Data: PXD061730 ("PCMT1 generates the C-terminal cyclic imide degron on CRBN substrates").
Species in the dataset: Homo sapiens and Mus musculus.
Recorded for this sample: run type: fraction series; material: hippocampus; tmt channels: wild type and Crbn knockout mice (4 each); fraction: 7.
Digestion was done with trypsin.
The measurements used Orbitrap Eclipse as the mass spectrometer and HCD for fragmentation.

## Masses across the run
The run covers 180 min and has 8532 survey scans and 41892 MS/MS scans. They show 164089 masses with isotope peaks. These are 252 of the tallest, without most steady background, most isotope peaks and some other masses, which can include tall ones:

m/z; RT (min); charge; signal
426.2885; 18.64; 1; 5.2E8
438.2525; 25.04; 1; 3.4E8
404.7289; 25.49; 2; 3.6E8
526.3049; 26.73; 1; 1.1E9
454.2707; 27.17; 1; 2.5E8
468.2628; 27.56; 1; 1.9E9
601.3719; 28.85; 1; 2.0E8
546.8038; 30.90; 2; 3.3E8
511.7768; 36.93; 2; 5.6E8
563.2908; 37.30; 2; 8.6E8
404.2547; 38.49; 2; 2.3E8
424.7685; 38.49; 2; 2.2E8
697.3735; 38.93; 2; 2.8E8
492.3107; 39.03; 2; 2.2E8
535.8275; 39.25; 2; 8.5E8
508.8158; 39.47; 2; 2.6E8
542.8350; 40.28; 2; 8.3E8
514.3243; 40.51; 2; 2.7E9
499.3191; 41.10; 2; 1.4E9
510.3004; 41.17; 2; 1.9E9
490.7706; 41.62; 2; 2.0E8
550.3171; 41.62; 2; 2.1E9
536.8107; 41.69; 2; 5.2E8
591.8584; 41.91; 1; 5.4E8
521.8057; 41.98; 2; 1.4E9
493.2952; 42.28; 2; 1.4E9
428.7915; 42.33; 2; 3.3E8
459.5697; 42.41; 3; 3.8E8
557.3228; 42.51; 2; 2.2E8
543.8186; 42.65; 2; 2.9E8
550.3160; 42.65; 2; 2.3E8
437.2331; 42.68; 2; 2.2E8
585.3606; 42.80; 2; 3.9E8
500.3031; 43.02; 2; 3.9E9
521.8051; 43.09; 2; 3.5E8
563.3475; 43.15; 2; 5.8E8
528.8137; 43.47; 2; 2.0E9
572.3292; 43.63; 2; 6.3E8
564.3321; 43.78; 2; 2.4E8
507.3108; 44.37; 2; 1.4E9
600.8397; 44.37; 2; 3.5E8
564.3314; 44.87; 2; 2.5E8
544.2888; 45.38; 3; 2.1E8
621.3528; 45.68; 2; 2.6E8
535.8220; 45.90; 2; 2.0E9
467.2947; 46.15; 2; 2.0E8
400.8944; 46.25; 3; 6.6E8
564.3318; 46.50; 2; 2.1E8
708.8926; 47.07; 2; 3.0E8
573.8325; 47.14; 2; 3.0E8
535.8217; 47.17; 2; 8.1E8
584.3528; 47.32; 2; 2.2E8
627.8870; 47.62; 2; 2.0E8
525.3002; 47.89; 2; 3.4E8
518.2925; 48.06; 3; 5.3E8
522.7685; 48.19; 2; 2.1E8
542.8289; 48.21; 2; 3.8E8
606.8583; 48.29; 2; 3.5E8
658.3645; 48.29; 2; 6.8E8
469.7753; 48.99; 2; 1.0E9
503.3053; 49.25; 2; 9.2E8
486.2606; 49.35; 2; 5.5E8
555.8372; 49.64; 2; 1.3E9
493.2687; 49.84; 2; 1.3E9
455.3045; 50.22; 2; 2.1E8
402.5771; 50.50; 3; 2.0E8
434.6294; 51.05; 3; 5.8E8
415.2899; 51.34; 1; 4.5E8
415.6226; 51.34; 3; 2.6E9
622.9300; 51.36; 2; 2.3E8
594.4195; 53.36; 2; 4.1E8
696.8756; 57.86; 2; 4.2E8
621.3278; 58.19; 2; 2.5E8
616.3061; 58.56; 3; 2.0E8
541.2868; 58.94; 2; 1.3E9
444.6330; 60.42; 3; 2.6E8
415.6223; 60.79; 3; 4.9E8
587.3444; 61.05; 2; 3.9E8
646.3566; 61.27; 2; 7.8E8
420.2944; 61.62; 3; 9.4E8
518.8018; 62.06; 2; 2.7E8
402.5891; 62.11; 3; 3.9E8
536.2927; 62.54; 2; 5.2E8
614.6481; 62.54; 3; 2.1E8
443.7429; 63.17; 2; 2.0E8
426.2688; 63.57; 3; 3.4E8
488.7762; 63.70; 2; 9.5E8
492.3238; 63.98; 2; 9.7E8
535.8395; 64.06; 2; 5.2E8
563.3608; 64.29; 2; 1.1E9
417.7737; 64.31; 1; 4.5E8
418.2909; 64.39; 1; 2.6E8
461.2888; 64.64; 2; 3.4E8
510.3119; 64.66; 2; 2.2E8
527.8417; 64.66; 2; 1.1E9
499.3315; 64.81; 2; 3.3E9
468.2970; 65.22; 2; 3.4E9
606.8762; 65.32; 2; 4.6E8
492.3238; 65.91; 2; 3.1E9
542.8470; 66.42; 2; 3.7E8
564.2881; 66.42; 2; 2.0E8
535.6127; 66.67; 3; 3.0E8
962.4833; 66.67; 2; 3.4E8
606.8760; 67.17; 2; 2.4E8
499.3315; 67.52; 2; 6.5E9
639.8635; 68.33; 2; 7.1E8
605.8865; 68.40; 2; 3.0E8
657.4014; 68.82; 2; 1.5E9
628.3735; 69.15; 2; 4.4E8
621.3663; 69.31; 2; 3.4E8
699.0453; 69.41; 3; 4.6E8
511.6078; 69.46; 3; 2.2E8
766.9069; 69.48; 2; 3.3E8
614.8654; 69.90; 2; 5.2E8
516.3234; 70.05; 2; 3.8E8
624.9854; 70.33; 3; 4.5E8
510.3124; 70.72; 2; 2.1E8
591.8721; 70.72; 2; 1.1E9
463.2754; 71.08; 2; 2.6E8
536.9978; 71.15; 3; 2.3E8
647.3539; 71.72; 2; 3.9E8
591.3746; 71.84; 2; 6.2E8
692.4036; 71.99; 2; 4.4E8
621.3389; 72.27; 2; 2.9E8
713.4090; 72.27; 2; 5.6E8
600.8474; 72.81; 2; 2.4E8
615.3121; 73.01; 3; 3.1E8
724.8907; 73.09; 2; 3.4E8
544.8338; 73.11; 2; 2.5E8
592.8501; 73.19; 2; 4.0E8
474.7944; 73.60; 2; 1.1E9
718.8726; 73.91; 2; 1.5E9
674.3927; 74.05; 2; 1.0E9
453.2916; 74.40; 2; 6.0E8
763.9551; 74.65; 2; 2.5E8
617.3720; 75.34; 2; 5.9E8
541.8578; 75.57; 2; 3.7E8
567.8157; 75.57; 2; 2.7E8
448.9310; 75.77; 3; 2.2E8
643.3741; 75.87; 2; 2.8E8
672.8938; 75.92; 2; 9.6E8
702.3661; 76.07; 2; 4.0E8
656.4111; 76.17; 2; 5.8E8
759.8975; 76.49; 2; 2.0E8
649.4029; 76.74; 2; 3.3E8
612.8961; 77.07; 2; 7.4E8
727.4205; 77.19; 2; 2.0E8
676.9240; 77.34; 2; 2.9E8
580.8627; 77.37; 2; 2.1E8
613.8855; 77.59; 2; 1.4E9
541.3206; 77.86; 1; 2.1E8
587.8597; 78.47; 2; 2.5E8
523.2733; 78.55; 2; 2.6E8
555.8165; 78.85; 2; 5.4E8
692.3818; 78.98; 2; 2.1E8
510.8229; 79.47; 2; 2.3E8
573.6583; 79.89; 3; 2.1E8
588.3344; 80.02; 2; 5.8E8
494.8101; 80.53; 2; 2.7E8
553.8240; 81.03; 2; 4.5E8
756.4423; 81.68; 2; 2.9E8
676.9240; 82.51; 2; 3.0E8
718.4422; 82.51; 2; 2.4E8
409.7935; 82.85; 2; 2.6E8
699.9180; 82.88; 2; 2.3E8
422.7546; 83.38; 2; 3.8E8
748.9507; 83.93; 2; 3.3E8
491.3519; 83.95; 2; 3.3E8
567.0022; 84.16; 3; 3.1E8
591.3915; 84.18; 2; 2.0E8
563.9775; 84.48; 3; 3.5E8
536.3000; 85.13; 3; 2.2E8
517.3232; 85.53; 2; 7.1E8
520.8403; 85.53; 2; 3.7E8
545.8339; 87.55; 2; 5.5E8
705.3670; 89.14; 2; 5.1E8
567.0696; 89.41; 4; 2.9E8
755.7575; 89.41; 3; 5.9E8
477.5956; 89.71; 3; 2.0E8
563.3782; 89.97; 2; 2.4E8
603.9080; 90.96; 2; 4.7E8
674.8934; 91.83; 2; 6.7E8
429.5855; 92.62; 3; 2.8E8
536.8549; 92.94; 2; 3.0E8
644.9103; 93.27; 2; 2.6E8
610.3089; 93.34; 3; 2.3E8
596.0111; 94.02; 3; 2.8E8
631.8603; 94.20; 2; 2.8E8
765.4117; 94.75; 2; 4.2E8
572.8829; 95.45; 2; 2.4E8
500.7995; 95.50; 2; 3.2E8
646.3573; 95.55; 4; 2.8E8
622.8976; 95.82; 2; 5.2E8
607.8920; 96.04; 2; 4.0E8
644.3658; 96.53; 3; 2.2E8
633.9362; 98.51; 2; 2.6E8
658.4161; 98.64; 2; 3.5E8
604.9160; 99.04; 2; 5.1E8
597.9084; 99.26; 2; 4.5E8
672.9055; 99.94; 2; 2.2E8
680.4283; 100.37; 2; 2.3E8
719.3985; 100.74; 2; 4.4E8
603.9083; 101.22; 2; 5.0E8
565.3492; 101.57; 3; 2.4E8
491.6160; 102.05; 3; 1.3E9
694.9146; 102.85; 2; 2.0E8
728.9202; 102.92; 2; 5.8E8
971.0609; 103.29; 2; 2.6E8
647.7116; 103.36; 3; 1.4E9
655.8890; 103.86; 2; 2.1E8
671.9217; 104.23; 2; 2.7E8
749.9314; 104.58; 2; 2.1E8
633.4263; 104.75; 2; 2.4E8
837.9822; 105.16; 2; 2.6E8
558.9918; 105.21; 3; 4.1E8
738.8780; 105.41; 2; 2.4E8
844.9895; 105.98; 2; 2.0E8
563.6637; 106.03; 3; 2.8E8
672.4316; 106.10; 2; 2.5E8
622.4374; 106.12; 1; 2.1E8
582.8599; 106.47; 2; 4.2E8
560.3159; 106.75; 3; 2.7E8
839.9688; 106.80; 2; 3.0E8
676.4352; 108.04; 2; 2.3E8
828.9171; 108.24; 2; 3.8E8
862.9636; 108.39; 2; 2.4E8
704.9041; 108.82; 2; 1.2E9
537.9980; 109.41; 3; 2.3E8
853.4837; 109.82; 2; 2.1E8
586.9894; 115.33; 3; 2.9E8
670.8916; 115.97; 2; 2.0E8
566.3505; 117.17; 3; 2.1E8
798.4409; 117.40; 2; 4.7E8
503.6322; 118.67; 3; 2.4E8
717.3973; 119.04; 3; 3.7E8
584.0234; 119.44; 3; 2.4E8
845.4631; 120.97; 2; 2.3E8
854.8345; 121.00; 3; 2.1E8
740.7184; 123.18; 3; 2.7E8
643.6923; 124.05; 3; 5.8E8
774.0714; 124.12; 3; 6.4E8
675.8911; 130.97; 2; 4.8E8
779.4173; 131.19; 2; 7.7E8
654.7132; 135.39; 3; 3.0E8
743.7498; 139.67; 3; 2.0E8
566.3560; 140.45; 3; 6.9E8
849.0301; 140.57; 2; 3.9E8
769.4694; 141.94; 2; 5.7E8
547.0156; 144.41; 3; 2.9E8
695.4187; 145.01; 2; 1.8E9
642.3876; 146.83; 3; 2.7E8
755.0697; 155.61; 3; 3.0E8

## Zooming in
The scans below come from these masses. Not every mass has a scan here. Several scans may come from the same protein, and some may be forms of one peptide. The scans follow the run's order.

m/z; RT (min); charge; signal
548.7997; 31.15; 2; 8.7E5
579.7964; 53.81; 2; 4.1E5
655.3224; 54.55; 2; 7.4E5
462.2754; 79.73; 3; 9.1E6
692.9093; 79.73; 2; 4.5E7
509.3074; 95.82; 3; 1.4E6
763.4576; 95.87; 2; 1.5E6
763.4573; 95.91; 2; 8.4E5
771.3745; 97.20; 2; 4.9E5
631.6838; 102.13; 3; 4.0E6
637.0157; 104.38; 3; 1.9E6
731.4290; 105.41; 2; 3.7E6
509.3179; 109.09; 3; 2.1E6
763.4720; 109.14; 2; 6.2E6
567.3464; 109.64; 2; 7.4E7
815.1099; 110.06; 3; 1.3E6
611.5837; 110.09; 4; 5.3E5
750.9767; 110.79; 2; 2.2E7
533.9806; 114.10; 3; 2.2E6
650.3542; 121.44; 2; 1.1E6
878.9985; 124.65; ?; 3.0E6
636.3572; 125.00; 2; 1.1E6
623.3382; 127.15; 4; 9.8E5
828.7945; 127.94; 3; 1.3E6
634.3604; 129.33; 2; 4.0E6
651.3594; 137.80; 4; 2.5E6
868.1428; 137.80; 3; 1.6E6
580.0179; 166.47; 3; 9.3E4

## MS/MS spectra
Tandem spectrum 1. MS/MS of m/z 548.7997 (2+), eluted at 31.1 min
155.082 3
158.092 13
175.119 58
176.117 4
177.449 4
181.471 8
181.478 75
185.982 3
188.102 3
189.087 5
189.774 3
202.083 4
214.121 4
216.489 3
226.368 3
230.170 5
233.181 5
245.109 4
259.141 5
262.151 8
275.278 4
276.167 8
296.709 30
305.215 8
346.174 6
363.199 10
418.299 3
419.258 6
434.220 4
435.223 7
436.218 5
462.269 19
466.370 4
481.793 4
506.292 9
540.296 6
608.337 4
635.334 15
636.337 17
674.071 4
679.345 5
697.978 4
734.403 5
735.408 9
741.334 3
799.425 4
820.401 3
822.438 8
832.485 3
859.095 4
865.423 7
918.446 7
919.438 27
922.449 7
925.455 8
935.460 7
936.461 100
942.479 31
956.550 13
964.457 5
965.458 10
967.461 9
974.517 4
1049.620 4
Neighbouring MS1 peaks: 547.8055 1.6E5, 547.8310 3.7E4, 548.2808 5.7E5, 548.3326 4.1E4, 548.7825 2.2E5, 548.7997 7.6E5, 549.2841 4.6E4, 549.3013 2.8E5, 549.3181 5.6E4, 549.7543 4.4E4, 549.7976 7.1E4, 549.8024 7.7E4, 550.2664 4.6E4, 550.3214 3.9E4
Ranked matches: {"[+304.2071]-NSEVSTR": "98%"}
Peak identities: 158.09 -> y1-NH3 | 175.12 -> y1 | 259.14 -> y2-NH3 | 276.17 -> y2 | 305.22 -> whole tag | 346.17 -> y3-NH3 | 363.20 -> y3 | 419.26 -> b1 | 462.27 -> y4 | 506.29 -> b2 | 635.33 -> b3 | 734.40 -> b4

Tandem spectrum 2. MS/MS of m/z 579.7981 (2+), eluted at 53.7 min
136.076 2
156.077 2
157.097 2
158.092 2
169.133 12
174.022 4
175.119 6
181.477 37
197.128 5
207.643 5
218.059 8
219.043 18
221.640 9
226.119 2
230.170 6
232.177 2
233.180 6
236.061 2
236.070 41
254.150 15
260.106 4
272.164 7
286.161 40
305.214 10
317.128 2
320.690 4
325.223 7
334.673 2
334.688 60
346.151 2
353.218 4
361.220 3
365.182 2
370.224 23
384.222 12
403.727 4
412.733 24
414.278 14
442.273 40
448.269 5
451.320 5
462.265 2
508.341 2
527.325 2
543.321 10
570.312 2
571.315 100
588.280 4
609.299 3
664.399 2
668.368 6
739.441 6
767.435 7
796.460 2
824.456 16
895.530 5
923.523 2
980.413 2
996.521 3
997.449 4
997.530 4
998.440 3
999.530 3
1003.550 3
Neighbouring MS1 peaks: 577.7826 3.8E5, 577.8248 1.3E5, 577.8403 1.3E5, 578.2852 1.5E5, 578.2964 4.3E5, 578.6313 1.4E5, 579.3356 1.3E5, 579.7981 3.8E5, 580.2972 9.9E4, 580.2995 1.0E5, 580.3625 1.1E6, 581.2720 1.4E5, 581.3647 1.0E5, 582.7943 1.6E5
Ranked matches: {"[+304.2071]-HEPVGVC[+57.0215]G": "98%"}
Peak identities: 157.10 -> int VG | 169.13 -> int PV-CO | 197.13 -> int PV | 218.06 -> y2-H2O | 236.07 -> y2 | 254.15 -> int PVG | 260.11 -> int VC[+57.0215] | 305.21 -> whole tag | 317.13 -> y3-H2O | 353.22 -> int PVGV | 384.22 -> b4^2+ | 403.73 -> b5-H2O^2+ | 412.73 -> b5^2+ | 414.28 -> a1 | 442.27 -> b1 | 462.27 -> b6^2+ | 543.32 -> a2 | 571.32 -> b2 | 588.28 -> y6 | 668.37 -> b3 | 739.44 -> a4 | 767.44 -> b4 | 796.46 -> a5 | 824.46 -> b5 | 895.53 -> a6 | 923.52 -> b6

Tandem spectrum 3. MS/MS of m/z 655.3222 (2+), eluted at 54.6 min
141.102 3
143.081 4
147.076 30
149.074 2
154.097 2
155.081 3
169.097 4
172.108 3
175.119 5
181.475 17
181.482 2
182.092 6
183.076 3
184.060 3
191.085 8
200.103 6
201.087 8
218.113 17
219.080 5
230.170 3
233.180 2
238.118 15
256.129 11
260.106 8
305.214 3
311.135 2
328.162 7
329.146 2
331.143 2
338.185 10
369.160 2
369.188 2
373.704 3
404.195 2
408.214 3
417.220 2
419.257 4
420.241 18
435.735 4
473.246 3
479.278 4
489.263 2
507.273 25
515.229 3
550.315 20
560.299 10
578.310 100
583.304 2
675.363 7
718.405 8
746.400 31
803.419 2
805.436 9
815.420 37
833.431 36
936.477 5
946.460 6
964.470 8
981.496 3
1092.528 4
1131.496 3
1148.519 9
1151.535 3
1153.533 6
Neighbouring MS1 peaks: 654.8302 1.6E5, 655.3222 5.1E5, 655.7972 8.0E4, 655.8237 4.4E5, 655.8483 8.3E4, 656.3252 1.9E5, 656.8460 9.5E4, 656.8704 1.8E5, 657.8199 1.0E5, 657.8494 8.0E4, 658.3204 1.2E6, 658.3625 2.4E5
Ranked matches: {"[+304.2071]-DSAPASMQAQ": "99%"}
Peak identities: 141.10 -> int AP-CO | 147.08 -> y1 | 169.10 -> int AP | 191.09 -> int SM-CO | 200.10 -> y2-H2O | 201.09 -> y2-NH3 | 218.11 -> y2 | 219.08 -> int SM | 238.12 -> int SAP-H2O | 256.13 -> int SAP | 260.11 -> int MQ | 305.21 -> whole tag | 328.16 -> y3-H2O | 329.15 -> y3-NH3 | 331.14 -> int MQA | 420.24 -> b1 | 479.28 -> a2 | 489.26 -> b2-H2O | 507.27 -> b2 | 515.23 -> int PASMQ | 550.32 -> a3 | 560.30 -> b3-H2O | 578.31 -> b3 | 675.36 -> b4 | 718.41 -> a5 | 746.40 -> b5 | 805.44 -> a6 | 815.42 -> b6-H2O | 833.43 -> b6 | 936.48 -> a7 | 946.46 -> b7-H2O | 964.47 -> b7 | 1092.53 -> b8

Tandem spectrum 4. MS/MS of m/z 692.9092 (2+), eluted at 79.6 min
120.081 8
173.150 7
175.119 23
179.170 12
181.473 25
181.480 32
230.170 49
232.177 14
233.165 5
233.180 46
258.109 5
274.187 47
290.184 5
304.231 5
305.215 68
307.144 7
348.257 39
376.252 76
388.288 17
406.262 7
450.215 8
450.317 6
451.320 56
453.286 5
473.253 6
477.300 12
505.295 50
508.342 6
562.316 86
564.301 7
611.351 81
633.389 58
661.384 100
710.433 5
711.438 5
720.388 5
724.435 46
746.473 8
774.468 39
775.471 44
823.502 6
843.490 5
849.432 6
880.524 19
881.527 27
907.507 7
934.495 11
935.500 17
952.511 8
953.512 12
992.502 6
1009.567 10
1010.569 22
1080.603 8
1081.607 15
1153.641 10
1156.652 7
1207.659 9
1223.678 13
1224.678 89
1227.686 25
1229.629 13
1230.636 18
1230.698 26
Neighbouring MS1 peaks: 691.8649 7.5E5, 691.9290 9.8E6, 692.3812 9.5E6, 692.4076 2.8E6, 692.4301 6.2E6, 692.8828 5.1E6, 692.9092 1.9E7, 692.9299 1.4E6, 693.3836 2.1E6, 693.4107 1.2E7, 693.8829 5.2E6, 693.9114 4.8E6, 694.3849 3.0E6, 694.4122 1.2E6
Ranked matches: {"[+304.2071]-AEGVIC[+57.0215]K[+304.2071]": "99%"}
Peak identities: 305.22 -> whole tag | 348.26 -> a1 | 376.25 -> b1 | 451.32 -> y1 | 477.30 -> a2 | 505.30 -> b2 | 562.32 -> b3 | 611.35 -> y2 | 633.39 -> a4 | 661.38 -> b4 | 724.44 -> y3 | 746.47 -> a5 | 774.47 -> b5 | 823.50 -> y4 | 880.52 -> y5 | 934.50 -> b6 | 1009.57 -> y6

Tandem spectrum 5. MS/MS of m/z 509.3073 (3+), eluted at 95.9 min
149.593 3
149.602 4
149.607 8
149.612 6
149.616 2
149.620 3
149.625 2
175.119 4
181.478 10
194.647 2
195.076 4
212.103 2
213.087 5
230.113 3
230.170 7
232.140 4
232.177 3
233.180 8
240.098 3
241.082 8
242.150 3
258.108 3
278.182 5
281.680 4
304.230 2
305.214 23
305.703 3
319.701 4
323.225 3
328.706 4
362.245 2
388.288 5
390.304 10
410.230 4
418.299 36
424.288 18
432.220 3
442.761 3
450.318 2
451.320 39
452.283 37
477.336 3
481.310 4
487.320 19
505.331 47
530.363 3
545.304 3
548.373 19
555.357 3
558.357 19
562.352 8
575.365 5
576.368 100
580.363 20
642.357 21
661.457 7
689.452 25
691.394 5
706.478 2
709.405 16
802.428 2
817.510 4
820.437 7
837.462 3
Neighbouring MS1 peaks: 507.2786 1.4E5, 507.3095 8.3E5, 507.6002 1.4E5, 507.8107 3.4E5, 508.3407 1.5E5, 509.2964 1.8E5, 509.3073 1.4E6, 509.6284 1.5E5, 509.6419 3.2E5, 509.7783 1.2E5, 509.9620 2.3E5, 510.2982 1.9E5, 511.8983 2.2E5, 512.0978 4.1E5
Ranked matches: {"[+304.2071]-LSALQEEK[+304.2071]": "99%"}
Peak identities: 230.11 -> int QE-CO | 240.10 -> int QE-H2O | 242.15 -> int LQ | 258.11 -> int QE | 281.68 -> y2-H2O^2+ | 305.21 -> whole tag | 390.30 -> a1 | 410.23 -> y4-H2O^2+ | 418.30 -> b1 | 451.32 -> y1 | 477.34 -> a2 | 487.32 -> b2-H2O | 505.33 -> b2 | 548.37 -> a3 | 558.36 -> b3-H2O | 562.35 -> y2-H2O | 576.37 -> b3 | 580.36 -> y2 | 661.46 -> a4 | 689.45 -> b4 | 691.39 -> y3-H2O | 709.41 -> y3 | 817.51 -> b5 | 820.44 -> y4-NH3 | 837.46 -> y4

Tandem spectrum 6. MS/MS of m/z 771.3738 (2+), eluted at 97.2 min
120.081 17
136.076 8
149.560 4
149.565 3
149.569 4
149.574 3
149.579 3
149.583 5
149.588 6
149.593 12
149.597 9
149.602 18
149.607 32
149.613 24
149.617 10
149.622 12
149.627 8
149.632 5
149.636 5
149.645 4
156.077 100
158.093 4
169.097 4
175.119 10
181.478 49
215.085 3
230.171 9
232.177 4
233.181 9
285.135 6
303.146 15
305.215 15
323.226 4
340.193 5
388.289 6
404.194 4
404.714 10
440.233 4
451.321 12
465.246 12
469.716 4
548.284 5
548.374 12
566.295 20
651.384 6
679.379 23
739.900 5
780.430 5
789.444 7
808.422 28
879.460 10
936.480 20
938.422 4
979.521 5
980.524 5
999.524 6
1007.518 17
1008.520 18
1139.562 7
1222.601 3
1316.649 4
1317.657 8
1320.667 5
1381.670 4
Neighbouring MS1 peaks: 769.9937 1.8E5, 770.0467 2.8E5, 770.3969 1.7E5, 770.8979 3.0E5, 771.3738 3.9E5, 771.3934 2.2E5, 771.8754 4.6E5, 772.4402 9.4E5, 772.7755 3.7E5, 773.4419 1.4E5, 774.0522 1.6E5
Ranked matches: {"[+304.2071]-C[+57.0215]TLEAGAMTFH": "99%"}
Peak identities: 120.08 -> imm(F) | 156.08 -> y1 | 285.14 -> y2-H2O | 303.15 -> y2 | 305.22 -> whole tag | 404.19 -> y3 | 465.25 -> b1 | 548.28 -> b2-H2O | 566.30 -> b2 | 651.38 -> a3 | 679.38 -> b3 | 780.43 -> a4 | 808.42 -> b4 | 879.46 -> b5 | 936.48 -> b6 | 979.52 -> a7 | 980.52 -> a7 isotope | 1007.52 -> b7 | 1008.52 -> b7 isotope

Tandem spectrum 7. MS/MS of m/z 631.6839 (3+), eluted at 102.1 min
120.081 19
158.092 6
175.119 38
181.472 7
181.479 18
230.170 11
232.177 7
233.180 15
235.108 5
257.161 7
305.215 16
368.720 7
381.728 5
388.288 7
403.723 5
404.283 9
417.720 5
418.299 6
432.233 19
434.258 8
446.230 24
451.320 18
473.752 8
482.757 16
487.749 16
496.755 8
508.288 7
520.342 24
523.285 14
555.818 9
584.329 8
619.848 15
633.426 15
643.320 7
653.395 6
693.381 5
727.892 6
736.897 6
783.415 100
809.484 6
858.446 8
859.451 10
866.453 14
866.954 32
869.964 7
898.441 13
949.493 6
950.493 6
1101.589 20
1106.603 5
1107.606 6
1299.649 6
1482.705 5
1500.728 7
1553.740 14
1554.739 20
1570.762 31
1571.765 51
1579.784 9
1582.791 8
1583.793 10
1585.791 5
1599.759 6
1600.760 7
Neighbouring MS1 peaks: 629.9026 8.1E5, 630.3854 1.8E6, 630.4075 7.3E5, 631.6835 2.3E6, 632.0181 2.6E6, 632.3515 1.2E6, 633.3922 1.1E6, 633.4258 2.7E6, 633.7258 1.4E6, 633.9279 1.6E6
Ranked matches: {"[+304.2071]-EK[+304.2071]EDGAFSFVR": "99%"}
Peak identities: 120.08 -> imm(F) | 158.09 -> y1-NH3 | 175.12 -> y1 | 257.16 -> y2-NH3 | 305.22 -> whole tag | 434.26 -> b1 | 508.29 -> y4 | 555.82 -> b4^2+ | 584.33 -> b5^2+ | 619.85 -> b6^2+ | 693.38 -> b7^2+ | 727.89 -> b8-H2O^2+ | 736.90 -> b8^2+ | 783.42 -> y7 | 898.44 -> y8

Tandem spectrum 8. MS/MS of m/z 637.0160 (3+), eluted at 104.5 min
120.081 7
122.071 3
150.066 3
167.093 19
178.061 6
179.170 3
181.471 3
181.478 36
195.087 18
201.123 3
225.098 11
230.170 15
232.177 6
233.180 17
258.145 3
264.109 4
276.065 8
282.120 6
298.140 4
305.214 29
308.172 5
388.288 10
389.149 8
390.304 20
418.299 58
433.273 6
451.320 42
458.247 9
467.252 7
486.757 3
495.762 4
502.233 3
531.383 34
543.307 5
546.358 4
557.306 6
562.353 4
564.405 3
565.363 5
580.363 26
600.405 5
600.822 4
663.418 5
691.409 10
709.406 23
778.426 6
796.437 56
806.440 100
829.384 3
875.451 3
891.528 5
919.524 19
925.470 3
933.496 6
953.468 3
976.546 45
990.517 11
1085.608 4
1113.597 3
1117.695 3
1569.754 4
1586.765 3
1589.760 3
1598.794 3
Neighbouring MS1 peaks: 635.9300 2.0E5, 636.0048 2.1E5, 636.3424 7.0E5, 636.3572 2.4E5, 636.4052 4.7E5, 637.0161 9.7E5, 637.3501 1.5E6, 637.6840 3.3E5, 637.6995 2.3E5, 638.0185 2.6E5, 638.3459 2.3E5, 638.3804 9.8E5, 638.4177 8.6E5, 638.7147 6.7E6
Ranked matches: {"[+304.2071]-LLC[+57.0215]DIGHSEEK[+304.2071]": "99%"}
Peak identities: 167.09 -> int GH-CO | 195.09 -> int GH | 225.10 -> int HS | 264.11 -> int GHS-H2O | 276.07 -> int C[+57.0215]D | 282.12 -> int GHS | 305.21 -> whole tag | 308.17 -> int IGH | 389.15 -> int LC[+57.0215]D | 390.30 -> a1 | 418.30 -> b1 | 451.32 -> y1 | 458.25 -> y5-H2O^2+ | 467.25 -> y5^2+ | 486.76 -> y6-H2O^2+ | 495.76 -> y6^2+ | 502.23 -> int LC[+57.0215]DI | 531.38 -> b2 | 557.31 -> b7^2+ | 562.35 -> y2-H2O | 580.36 -> y2 | 600.82 -> b8^2+ | 663.42 -> a3 | 691.41 -> b3 | 709.41 -> y3 | 778.43 -> y4-H2O | 796.44 -> y4 | 806.44 -> b4 | 891.53 -> a5 | 919.52 -> b5 | 933.50 -> y5 | 976.55 -> b6 | 990.52 -> y6 | 1085.61 -> a7 | 1113.60 -> b7

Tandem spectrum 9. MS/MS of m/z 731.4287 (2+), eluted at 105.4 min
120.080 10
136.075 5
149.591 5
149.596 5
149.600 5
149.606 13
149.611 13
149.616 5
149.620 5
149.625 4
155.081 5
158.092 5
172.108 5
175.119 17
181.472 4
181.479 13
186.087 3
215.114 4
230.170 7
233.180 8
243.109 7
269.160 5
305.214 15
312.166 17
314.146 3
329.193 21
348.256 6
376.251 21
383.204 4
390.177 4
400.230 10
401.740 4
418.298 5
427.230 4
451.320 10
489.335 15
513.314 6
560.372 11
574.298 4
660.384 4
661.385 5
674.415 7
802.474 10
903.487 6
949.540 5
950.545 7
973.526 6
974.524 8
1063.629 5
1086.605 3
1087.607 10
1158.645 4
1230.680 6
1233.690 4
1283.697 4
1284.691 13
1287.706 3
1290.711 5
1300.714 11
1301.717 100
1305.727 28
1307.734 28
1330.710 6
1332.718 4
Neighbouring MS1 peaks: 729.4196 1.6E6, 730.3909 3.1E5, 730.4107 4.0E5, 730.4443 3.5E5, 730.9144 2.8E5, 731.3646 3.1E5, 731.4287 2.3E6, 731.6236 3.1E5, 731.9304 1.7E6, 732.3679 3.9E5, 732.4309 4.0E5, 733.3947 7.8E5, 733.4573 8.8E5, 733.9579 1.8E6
Ranked matches: {"[+304.2071]-ALANQFLAPGR": "99%"}
Peak identities: 120.08 -> imm(F) | 158.09 -> y1-NH3 | 175.12 -> y1 | 215.11 -> y2-NH3 | 305.21 -> whole tag | 312.17 -> y3-NH3 | 314.15 -> int ANQ | 329.19 -> y3 | 348.26 -> a1 | 376.25 -> b1 | 383.20 -> y4-NH3 | 390.18 -> int NQF | 400.23 -> y4 | 427.23 -> int LANQ | 489.34 -> b2 | 513.31 -> y5 | 560.37 -> b3 | 660.38 -> y6 | 674.42 -> b4 | 802.47 -> b5 | 949.54 -> b6 | 973.53 -> y9 | 1086.61 -> y10

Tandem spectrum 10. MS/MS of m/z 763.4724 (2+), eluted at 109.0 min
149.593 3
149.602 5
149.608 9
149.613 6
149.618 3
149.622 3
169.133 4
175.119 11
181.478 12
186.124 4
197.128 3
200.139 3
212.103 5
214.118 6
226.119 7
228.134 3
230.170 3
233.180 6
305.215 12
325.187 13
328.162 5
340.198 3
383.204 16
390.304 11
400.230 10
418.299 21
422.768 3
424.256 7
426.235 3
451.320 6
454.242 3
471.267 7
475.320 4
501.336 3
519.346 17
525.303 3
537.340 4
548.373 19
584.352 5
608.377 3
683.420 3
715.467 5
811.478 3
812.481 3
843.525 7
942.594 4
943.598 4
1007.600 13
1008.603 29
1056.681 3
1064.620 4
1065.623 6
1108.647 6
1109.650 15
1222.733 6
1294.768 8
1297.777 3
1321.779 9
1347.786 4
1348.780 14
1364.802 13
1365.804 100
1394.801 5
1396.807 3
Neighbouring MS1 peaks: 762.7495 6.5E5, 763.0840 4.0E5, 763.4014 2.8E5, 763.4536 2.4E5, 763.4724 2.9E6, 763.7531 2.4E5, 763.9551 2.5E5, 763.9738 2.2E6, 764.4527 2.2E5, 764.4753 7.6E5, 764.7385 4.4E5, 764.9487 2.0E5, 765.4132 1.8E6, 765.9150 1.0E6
Ranked matches: {"[+304.2071]-LTPVQVLAPQR": "99%"}
Peak identities: 175.12 -> y1 | 305.22 -> whole tag | 325.19 -> int PVQ | 383.20 -> y3-NH3 | 390.30 -> a1 | 400.23 -> y3 | 418.30 -> b1 | 424.26 -> int PVQV | 426.24 -> int TPVQ | 454.24 -> y4-NH3 | 471.27 -> y4 | 501.34 -> b2-H2O | 519.35 -> b2 | 537.34 -> int PVQVL | 584.35 -> y5 | 608.38 -> int PVQVLA | 683.42 -> y6 | 715.47 -> b4 | 811.48 -> y7 | 812.48 -> y7 isotope | 843.53 -> b5 | 942.59 -> b6 | 943.60 -> b6 isotope | 1007.60 -> y9 | 1108.65 -> y10

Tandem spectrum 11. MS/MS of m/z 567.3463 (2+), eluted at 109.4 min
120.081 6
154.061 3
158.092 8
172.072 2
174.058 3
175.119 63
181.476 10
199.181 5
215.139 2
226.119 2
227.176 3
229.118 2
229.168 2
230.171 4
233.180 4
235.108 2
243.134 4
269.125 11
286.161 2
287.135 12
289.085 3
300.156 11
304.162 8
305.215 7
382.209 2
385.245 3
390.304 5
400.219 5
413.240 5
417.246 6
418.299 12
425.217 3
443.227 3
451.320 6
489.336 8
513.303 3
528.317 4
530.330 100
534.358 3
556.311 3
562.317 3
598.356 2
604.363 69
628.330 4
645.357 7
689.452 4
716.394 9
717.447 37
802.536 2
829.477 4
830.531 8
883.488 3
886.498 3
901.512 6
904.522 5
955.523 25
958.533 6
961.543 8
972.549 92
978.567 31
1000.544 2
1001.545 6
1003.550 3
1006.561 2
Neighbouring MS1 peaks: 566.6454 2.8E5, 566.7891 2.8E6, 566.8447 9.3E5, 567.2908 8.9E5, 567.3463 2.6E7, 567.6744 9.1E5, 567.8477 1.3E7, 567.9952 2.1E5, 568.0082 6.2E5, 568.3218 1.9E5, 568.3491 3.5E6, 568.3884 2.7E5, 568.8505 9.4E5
Ranked matches: {"[+304.2071]-LADLIER": "95%"}
Peak identities: 158.09 -> y1-NH3 | 175.12 -> y1 | 199.18 -> int LI-CO | 215.14 -> int IE-CO | 227.18 -> int LI | 229.12 -> int DL | 243.13 -> int IE | 287.14 -> y2-NH3 | 300.16 -> int ADL | 304.16 -> y2 | 305.22 -> whole tag | 390.30 -> a1 | 400.22 -> y3-NH3 | 413.24 -> int ADLI | 417.25 -> y3 | 418.30 -> b1 | 489.34 -> b2 | 513.30 -> y4-NH3 | 530.33 -> y4 | 604.36 -> b3 | 628.33 -> y5-NH3 | 645.36 -> y5 | 689.45 -> a4 | 716.39 -> y6 | 717.45 -> b4 | 802.54 -> a5 | 830.53 -> b5

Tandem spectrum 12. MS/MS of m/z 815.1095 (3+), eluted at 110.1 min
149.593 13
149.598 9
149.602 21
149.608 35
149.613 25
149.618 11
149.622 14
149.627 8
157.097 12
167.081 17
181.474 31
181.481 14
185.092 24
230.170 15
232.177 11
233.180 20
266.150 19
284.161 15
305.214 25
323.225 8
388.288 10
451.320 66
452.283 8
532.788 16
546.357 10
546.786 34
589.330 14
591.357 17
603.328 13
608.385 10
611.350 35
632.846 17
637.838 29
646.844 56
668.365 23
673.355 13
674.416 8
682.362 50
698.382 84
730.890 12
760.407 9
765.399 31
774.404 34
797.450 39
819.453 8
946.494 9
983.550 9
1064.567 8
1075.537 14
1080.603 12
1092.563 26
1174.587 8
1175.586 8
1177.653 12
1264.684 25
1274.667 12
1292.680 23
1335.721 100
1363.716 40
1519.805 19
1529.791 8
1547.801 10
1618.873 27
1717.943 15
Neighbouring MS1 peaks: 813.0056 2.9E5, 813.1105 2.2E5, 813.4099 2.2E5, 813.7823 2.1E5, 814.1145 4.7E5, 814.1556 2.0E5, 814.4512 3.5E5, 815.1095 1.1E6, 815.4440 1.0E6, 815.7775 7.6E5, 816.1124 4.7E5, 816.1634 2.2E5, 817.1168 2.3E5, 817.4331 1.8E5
Ranked matches: {"[+304.2071]-FRPEEELSAPSVVSC[+57.0215]K[+304.2071]": "99%"}
Peak identities: 157.10 -> int PS-CO | 167.08 -> int PS-H2O | 185.09 -> int PS | 266.15 -> int PSV-H2O | 284.16 -> int PSV | 305.21 -> whole tag | 451.32 -> y1 | 452.28 -> b1 | 546.79 -> b6^2+ | 591.36 -> b2-NH3 | 603.33 -> b7^2+ | 608.39 -> b2 | 611.35 -> y2 | 637.84 -> b8-H2O^2+ | 646.84 -> b8^2+ | 673.36 -> b9-H2O^2+ | 682.36 -> b9^2+ | 698.38 -> y3 | 730.89 -> b10^2+ | 765.40 -> b11-H2O^2+ | 774.40 -> b11^2+ | 797.45 -> y4 | 946.49 -> b5-NH3 | 983.55 -> y6 | 1064.57 -> a6 | 1075.54 -> b6-NH3 | 1080.60 -> y7 | 1092.56 -> b6 | 1264.68 -> a8 | 1274.67 -> b8-H2O | 1292.68 -> b8 | 1335.72 -> a9 | 1363.72 -> b9 | 1519.81 -> a11 | 1529.79 -> b11-H2O | 1547.80 -> b11

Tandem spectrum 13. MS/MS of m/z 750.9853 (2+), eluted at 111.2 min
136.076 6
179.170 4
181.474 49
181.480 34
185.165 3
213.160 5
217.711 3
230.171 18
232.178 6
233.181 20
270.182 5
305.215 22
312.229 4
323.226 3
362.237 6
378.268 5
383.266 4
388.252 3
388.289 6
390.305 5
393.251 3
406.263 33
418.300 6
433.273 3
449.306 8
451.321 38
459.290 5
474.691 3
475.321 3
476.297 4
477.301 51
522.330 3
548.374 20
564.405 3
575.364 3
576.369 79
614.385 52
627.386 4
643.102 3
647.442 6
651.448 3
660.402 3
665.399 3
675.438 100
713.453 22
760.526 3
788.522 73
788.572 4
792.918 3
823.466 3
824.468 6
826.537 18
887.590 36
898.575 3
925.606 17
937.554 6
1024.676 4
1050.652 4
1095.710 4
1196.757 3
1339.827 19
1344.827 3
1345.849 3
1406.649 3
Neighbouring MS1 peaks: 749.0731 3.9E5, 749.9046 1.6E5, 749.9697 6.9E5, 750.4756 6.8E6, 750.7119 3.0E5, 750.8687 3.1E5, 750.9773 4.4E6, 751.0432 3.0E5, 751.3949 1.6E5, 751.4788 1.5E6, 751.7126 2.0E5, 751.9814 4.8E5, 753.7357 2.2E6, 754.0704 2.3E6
Ranked matches: {"[+304.2071]-TAVVLVYK[+304.2071]": "99%"}
Peak identities: 136.08 -> imm(Y) | 185.17 -> int VL-CO | 213.16 -> int VL | 270.18 -> int AVV | 305.22 -> whole tag | 312.23 -> int VVL | 378.27 -> a1 | 383.27 -> int AVVL | 406.26 -> b1 | 449.31 -> a2 | 451.32 -> y1 | 459.29 -> b2-H2O | 477.30 -> b2 | 548.37 -> a3 | 576.37 -> b3 | 614.39 -> y2 | 647.44 -> a4 | 675.44 -> b4 | 713.45 -> y3 | 760.53 -> a5 | 788.52 -> b5 | 826.54 -> y4 | 887.59 -> b6 | 925.61 -> y5 | 1024.68 -> y6 | 1050.65 -> b7 | 1095.71 -> y7

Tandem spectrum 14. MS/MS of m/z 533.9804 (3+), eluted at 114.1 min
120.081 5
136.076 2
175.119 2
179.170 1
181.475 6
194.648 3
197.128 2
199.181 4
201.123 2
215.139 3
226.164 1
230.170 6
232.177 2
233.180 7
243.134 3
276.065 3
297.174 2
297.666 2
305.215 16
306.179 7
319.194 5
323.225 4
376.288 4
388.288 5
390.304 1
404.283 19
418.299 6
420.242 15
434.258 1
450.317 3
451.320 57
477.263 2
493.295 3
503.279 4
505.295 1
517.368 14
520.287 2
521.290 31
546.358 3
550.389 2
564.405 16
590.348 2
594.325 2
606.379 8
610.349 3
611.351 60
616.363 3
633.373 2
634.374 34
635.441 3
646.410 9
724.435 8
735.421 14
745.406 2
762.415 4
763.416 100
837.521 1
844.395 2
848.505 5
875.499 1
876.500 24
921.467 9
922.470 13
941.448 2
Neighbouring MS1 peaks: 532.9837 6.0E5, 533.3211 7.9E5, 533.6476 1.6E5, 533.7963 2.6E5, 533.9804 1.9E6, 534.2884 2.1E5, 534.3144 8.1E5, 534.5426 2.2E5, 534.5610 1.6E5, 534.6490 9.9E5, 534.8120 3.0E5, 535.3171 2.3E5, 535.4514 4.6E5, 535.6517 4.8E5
Ranked matches: {"[+304.2071]-DTLELIC[+57.0215]K[+304.2071]": "99%"}
Peak identities: 197.13 -> int TL-H2O | 215.14 -> int TL | 226.16 -> y1^2+ | 243.13 -> int LE | 297.67 -> y2-NH3^2+ | 305.22 -> whole tag | 306.18 -> y2^2+ | 420.24 -> b1 | 451.32 -> y1 | 493.30 -> a2 | 503.28 -> b2-H2O | 521.29 -> b2 | 594.33 -> y2-NH3 | 606.38 -> a3 | 611.35 -> y2 | 616.36 -> b3-H2O | 634.37 -> b3 | 724.44 -> y3 | 735.42 -> a4 | 745.41 -> b4-H2O | 763.42 -> b4 | 837.52 -> y4 | 848.51 -> a5 | 876.50 -> b5

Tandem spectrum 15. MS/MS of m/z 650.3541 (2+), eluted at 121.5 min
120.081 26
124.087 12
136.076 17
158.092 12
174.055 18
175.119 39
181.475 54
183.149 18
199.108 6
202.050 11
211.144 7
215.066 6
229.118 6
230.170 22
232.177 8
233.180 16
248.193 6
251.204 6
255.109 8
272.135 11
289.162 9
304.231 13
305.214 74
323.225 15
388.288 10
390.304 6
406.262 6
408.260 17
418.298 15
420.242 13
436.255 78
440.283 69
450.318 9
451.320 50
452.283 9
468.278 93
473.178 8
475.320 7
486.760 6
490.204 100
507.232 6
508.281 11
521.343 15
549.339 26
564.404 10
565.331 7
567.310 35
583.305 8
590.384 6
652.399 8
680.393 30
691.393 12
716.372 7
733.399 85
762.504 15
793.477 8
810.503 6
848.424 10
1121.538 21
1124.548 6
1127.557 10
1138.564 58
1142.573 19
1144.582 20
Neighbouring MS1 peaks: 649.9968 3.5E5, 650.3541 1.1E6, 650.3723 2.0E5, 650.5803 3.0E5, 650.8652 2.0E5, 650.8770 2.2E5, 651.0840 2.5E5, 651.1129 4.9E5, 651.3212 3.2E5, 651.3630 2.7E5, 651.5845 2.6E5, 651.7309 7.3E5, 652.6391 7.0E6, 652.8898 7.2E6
Ranked matches: {"[+304.2071]-FDLIW[+31.9898]NR": "90%"}
Peak identities: 120.08 -> imm(F) | 158.09 -> y1-NH3 | 175.12 -> y1 | 272.14 -> y2-NH3 | 289.16 -> y2 | 305.21 -> whole tag | 452.28 -> b1 | 490.20 -> y3-NH3 | 507.23 -> y3 | 567.31 -> b2 | 652.40 -> a3 | 680.39 -> b3 | 716.37 -> y5-NH3 | 733.40 -> y5 | 793.48 -> b4 | 848.42 -> y6

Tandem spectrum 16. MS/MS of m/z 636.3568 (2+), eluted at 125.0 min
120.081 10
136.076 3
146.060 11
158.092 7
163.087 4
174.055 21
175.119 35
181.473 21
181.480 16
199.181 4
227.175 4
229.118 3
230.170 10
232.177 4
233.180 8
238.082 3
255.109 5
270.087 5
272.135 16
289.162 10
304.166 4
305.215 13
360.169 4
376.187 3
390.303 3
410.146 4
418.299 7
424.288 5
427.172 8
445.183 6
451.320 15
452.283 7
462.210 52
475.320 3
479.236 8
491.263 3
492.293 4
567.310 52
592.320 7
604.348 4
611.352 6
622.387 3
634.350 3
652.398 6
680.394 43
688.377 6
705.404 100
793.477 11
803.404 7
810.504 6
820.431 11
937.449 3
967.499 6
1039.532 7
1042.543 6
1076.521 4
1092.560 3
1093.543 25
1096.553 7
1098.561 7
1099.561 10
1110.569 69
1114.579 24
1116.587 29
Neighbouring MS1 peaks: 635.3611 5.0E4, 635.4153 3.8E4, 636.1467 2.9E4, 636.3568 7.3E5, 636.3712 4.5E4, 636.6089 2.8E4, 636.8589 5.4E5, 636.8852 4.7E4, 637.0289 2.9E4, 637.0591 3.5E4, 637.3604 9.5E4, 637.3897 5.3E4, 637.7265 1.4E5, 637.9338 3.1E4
Against scan 15, this peptide measures about 27.99 Da lighter. The peaks in common include that scan's b1, b2, b3, b4, y1 and y2. Moved by the same mass: scan 15's y3 to 479.24, y5 to 705.40, y6 to 820.43.
Ranked matches: {"[+304.2071]-FDLIW[+3.9949]NR": "90%"}
Peak identities: 120.08 -> imm(F) | 158.09 -> y1-NH3 | 175.12 -> y1 | 199.18 -> int LI-CO | 227.18 -> int LI | 229.12 -> int DL | 272.14 -> y2-NH3 | 289.16 -> y2 | 304.17 -> int IW[+3.9949] | 305.22 -> whole tag | 424.29 -> a1 | 452.28 -> b1 | 462.21 -> y3-NH3 | 479.24 -> y3 | 567.31 -> b2 | 592.32 -> y4 | 652.40 -> a3 | 680.39 -> b3 | 688.38 -> y5-NH3 | 705.40 -> y5 | 793.48 -> b4 | 803.40 -> y6-NH3 | 820.43 -> y6

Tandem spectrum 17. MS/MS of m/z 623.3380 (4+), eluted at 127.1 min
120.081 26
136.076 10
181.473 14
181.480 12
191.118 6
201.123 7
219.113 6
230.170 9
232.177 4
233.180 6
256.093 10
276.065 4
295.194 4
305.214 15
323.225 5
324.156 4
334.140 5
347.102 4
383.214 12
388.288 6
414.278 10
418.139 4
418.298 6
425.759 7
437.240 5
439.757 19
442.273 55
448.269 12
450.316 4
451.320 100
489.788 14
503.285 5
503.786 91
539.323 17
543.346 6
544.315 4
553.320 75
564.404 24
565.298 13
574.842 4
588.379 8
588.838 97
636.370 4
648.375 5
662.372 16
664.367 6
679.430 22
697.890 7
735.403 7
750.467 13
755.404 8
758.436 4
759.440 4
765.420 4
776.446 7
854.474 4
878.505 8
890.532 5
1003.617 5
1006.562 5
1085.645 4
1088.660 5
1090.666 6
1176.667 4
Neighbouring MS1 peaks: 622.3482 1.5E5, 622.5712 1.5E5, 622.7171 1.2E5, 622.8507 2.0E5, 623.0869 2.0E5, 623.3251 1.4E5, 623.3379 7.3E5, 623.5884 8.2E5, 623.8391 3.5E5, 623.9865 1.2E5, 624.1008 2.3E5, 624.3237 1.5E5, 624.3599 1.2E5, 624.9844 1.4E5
Ranked matches: {"[+304.2071]-HPPELQVAFADC[+57.0215]AADIK[+304.2071]": "99%"}
Peak identities: 120.08 -> imm(F) | 191.12 -> int AF-CO | 219.11 -> int AF | 276.07 -> int DC[+57.0215] | 305.21 -> whole tag | 324.16 -> int PPE | 334.14 -> int FAD | 347.10 -> int ADC[+57.0215] | 383.21 -> b4^2+ | 414.28 -> a1 | 418.14 -> int ADC[+57.0215]A | 437.24 -> int PPEL | 439.76 -> b5^2+ | 442.27 -> b1 | 451.32 -> y1 | 503.79 -> b6^2+ | 539.32 -> b2 | 544.32 -> b7-H2O^2+ | 553.32 -> b7^2+ | 564.40 -> y2 | 565.30 -> int PPELQ | 588.84 -> b8^2+ | 662.37 -> b9^2+ | 664.37 -> int PPELQV | 679.43 -> y3 | 697.89 -> b10^2+ | 750.47 -> y4 | 755.40 -> b11^2+ | 765.42 -> b4 | 878.51 -> b5 | 1006.56 -> b6 | 1176.67 -> b8

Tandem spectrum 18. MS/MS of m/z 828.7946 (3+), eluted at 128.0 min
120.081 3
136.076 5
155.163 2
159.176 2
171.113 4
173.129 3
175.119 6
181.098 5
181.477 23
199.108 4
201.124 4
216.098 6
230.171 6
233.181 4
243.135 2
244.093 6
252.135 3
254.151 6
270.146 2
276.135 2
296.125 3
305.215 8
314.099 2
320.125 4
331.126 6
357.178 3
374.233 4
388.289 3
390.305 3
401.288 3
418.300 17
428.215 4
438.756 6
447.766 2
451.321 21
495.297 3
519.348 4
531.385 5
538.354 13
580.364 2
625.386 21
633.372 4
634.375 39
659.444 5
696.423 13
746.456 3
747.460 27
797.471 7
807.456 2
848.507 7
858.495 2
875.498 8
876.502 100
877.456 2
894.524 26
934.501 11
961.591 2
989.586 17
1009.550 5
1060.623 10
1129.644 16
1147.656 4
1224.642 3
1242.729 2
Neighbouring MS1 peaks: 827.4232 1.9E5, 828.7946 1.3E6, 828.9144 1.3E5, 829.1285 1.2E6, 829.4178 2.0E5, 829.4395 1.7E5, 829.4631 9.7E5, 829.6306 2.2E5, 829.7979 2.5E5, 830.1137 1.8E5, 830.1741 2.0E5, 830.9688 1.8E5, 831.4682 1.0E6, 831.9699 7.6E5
Ranked matches: {"[+304.2071]-LTDLEIASLSQDPTASSK[+304.2071]": "99%"}
Peak identities: 171.11 -> int PT-CO | 173.13 -> int SL-CO | 181.10 -> int PT-H2O | 199.11 -> int PT | 201.12 -> int SL | 216.10 -> int SQ | 243.14 -> int LE | 244.09 -> int QD | 252.14 -> int PTA-H2O | 270.15 -> int PTA | 305.22 -> whole tag | 331.13 -> int SQD | 357.18 -> int PTAS | 390.31 -> a1 | 418.30 -> b1 | 438.76 -> y6-H2O^2+ | 447.77 -> y6^2+ | 451.32 -> y1 | 519.35 -> b2 | 538.35 -> y2 | 625.39 -> y3 | 634.38 -> b3 | 696.42 -> y4 | 747.46 -> b4 | 797.47 -> y5 | 848.51 -> a5 | 858.50 -> b5-H2O | 876.50 -> b5 | 894.52 -> y6 | 961.59 -> a6 | 989.59 -> b6 | 1009.55 -> y7 | 1060.62 -> b7 | 1129.64 -> b8-H2O | 1147.66 -> b8 | 1224.64 -> y9 | 1242.73 -> b9-H2O

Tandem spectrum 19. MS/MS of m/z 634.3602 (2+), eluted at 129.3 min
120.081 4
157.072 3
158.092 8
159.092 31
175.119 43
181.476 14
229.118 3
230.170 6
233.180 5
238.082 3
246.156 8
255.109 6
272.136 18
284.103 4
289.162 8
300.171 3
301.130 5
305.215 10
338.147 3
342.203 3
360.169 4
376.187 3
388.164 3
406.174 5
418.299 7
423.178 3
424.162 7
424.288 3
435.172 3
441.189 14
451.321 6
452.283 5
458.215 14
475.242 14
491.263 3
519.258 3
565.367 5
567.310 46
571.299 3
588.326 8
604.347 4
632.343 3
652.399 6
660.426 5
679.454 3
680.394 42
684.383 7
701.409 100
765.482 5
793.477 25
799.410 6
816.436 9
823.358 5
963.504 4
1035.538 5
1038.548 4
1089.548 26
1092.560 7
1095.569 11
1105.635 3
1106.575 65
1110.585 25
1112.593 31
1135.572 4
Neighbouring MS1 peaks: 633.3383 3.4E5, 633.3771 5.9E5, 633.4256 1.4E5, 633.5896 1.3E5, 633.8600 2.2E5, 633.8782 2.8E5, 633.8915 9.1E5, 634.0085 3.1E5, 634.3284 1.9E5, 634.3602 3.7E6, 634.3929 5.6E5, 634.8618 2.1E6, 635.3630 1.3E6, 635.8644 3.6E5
Against scan 16, this peptide measures about 3.99 Da lighter. Recurring here: scan 16's b1, b2, b3, b4, y1 and y2. Moved by the same mass: scan 16's y3 to 475.24, y4 to 588.33, y5 to 701.41, y6 to 816.44.
Ranked matches: {"[+304.2071]-FDLIWNR": "99%"}
Peak identities: 120.08 -> imm(F) | 158.09 -> y1-NH3 | 159.09 -> imm(W) | 175.12 -> y1 | 229.12 -> int DL | 272.14 -> y2-NH3 | 289.16 -> y2 | 300.17 -> int IW | 301.13 -> int WN | 305.22 -> whole tag | 342.20 -> int DLI | 424.29 -> a1 | 452.28 -> b1 | 458.22 -> y3-NH3 | 475.24 -> y3 | 567.31 -> b2 | 571.30 -> y4-NH3 | 588.33 -> y4 | 652.40 -> a3 | 680.39 -> b3 | 684.38 -> y5-NH3 | 701.41 -> y5 | 765.48 -> a4 | 793.48 -> b4 | 799.41 -> y6-NH3 | 816.44 -> y6

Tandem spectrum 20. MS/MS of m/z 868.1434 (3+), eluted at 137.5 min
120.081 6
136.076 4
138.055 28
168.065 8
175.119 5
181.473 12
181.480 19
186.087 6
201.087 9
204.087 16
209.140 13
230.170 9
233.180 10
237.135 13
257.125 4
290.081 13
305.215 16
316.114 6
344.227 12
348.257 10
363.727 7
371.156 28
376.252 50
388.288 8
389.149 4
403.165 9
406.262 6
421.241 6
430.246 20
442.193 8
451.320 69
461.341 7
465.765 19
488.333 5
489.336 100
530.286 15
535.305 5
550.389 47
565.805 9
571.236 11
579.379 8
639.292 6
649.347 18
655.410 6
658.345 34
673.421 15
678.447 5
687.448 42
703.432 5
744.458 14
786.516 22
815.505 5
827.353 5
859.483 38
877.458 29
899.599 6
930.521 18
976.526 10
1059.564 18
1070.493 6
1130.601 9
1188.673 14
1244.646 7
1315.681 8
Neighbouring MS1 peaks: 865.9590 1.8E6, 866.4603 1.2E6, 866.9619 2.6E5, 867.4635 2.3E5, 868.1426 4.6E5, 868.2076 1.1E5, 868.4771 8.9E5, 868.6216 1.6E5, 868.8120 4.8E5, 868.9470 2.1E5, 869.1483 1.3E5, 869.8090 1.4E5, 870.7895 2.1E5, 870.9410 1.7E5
Ranked matches: {"[+304.2071]-ALPSADAEANAVC[+57.0215]EIVHVK[+304.2071]": "99%"}
Peak identities: 186.09 -> int AN | 201.09 -> int AE | 209.14 -> int VH-CO | 237.14 -> int VH | 257.13 -> int ANA | 290.08 -> int C[+57.0215]E | 305.22 -> whole tag | 316.11 -> int DAE | 344.23 -> y3^2+ | 348.26 -> a1 | 371.16 -> int PSAD | 376.25 -> b1 | 389.15 -> int VC[+57.0215]E | 403.17 -> int C[+57.0215]EI | 442.19 -> int PSADA | 451.32 -> y1 | 461.34 -> a2 | 489.34 -> b2 | 550.39 -> y2 | 571.24 -> int PSADAE | 655.41 -> b4-H2O | 673.42 -> b4 | 687.45 -> y3 | 744.46 -> b5 | 786.52 -> y4 | 859.48 -> b6 | 899.60 -> y5 | 930.52 -> b7 | 1059.56 -> b8 | 1130.60 -> b9 | 1188.67 -> y7 | 1244.65 -> b10 | 1315.68 -> b11

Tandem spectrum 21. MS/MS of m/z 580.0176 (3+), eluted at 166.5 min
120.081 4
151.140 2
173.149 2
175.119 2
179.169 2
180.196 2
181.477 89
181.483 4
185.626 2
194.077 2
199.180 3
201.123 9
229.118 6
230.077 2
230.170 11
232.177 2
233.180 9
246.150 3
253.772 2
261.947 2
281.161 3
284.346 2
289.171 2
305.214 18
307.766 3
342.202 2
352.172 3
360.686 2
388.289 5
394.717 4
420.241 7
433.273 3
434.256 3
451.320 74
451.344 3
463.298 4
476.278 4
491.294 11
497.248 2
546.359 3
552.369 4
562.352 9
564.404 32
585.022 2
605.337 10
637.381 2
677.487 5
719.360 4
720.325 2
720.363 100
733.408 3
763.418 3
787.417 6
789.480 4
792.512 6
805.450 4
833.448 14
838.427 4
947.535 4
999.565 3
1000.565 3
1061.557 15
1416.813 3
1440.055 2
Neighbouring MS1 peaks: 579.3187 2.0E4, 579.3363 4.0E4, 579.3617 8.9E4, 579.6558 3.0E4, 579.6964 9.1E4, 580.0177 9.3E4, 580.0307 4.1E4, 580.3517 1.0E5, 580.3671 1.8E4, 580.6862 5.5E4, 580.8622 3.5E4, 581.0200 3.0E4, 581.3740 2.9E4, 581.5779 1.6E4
Ranked matches: {"[+304.2071]-WNDILDLLK[+304.2071]": "99%"}
Peak identities: 201.12 -> int DI-CO | 229.12 -> int DI | 230.08 -> int ND | 305.21 -> whole tag | 342.20 -> int DIL | 451.32 -> y1 | 463.30 -> a1 | 491.29 -> b1 | 564.40 -> y2 | 605.34 -> b2 | 677.49 -> y3 | 720.36 -> b3 | 792.51 -> y4 | 805.45 -> a4 | 833.45 -> b4 | 1061.56 -> b6

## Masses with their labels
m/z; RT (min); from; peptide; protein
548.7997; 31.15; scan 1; [+304.2071]-NSEVSTR; Tiam1
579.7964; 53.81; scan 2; [+304.2071]-HEPVGVC[+57.0215]G; Aldh2 (or a close relative)
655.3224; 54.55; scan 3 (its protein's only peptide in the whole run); [+304.2071]-DSAPASMQAQ; Mrpl43 (rests on one peptide)
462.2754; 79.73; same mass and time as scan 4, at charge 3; [+304.2071]-AEGVIC[+57.0215]K[+304.2071]; Rbp1
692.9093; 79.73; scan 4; [+304.2071]-AEGVIC[+57.0215]K[+304.2071]; Rbp1
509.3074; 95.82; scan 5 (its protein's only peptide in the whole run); [+304.2071]-LSALQEEK[+304.2071]; Gps2 (rests on one peptide)
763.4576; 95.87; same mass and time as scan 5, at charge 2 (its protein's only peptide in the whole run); [+304.2071]-LSALQEEK[+304.2071]; Gps2 (rests on one peptide)
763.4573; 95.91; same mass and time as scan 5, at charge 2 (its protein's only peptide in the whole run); [+304.2071]-LSALQEEK[+304.2071]; Gps2 (rests on one peptide)
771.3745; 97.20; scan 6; [+304.2071]-C[+57.0215]TLEAGAMTFH; Sec22b
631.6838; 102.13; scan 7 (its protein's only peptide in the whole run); [+304.2071]-EK[+304.2071]EDGAFSFVR; Snx17 (rests on one peptide)
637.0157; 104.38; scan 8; [+304.2071]-LLC[+57.0215]DIGHSEEK[+304.2071]; Rictor
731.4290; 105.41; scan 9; [+304.2071]-ALANQFLAPGR; Use1
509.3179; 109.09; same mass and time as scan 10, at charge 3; [+304.2071]-LTPVQVLAPQR; Lgi4
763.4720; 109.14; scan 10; [+304.2071]-LTPVQVLAPQR; Lgi4
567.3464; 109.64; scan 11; [+304.2071]-LADLIER; Aldh2 (or a close relative)
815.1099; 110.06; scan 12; [+304.2071]-FRPEEELSAPSVVSC[+57.0215]K[+304.2071]; Lgi4
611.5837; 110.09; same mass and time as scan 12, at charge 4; [+304.2071]-FRPEEELSAPSVVSC[+57.0215]K[+304.2071]; Lgi4
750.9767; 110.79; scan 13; [+304.2071]-TAVVLVYK[+304.2071]; Tiam1
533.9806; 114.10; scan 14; [+304.2071]-DTLELIC[+57.0215]K[+304.2071]; Tiam1
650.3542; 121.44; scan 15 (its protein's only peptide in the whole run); [+304.2071]-FDLIW[+31.9898]NR; Atpaf1 (rests on one peptide)
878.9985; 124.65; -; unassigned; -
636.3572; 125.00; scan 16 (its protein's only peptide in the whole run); [+304.2071]-FDLIW[+3.9949]NR; Atpaf1 (rests on one peptide)
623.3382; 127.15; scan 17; [+304.2071]-HPPELQVAFADC[+57.0215]AADIK[+304.2071]; Ptcd3
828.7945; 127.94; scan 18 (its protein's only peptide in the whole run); [+304.2071]-LTDLEIASLSQDPTASSK[+304.2071]; Epg5 (rests on one peptide)
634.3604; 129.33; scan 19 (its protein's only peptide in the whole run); [+304.2071]-FDLIWNR; Atpaf1 (rests on one peptide)
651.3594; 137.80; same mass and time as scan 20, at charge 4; [+304.2071]-ALPSADAEANAVC[+57.0215]EIVHVK[+304.2071]; Tiam1
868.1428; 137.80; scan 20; [+304.2071]-ALPSADAEANAVC[+57.0215]EIVHVK[+304.2071]; Tiam1
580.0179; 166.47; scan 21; [+304.2071]-WNDILDLLK[+304.2071]; Ptcd3

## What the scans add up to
- Scans 1, 13, 14 and 20: 4 peptides of Rho guanine nucleotide exchange factor TIAM1 (Tiam1, Q60610). These scans cover residues 51-57, 789-796, 1298-1305 and 1344-1362 of its 1591 residues.
- Scans 2 and 11: 2 peptides of Aldehyde dehydrogenase, mitochondrial (Aldh2, P47738). These scans cover residues 110-116 and 175-182 of its 519 residues. Each could also come from a close relative.
- Scans 10 and 12: 2 peptides of Leucine-rich repeat LGI family member 4 (Lgi4, Q8K1S1). These scans cover residues 257-272 and 303-313 of its 537 residues.
- Scans 17 and 21: 2 peptides of Small ribosomal subunit protein mS39 (Ptcd3, Q14C51). These scans cover residues 312-320 and 540-556 of its 685 residues.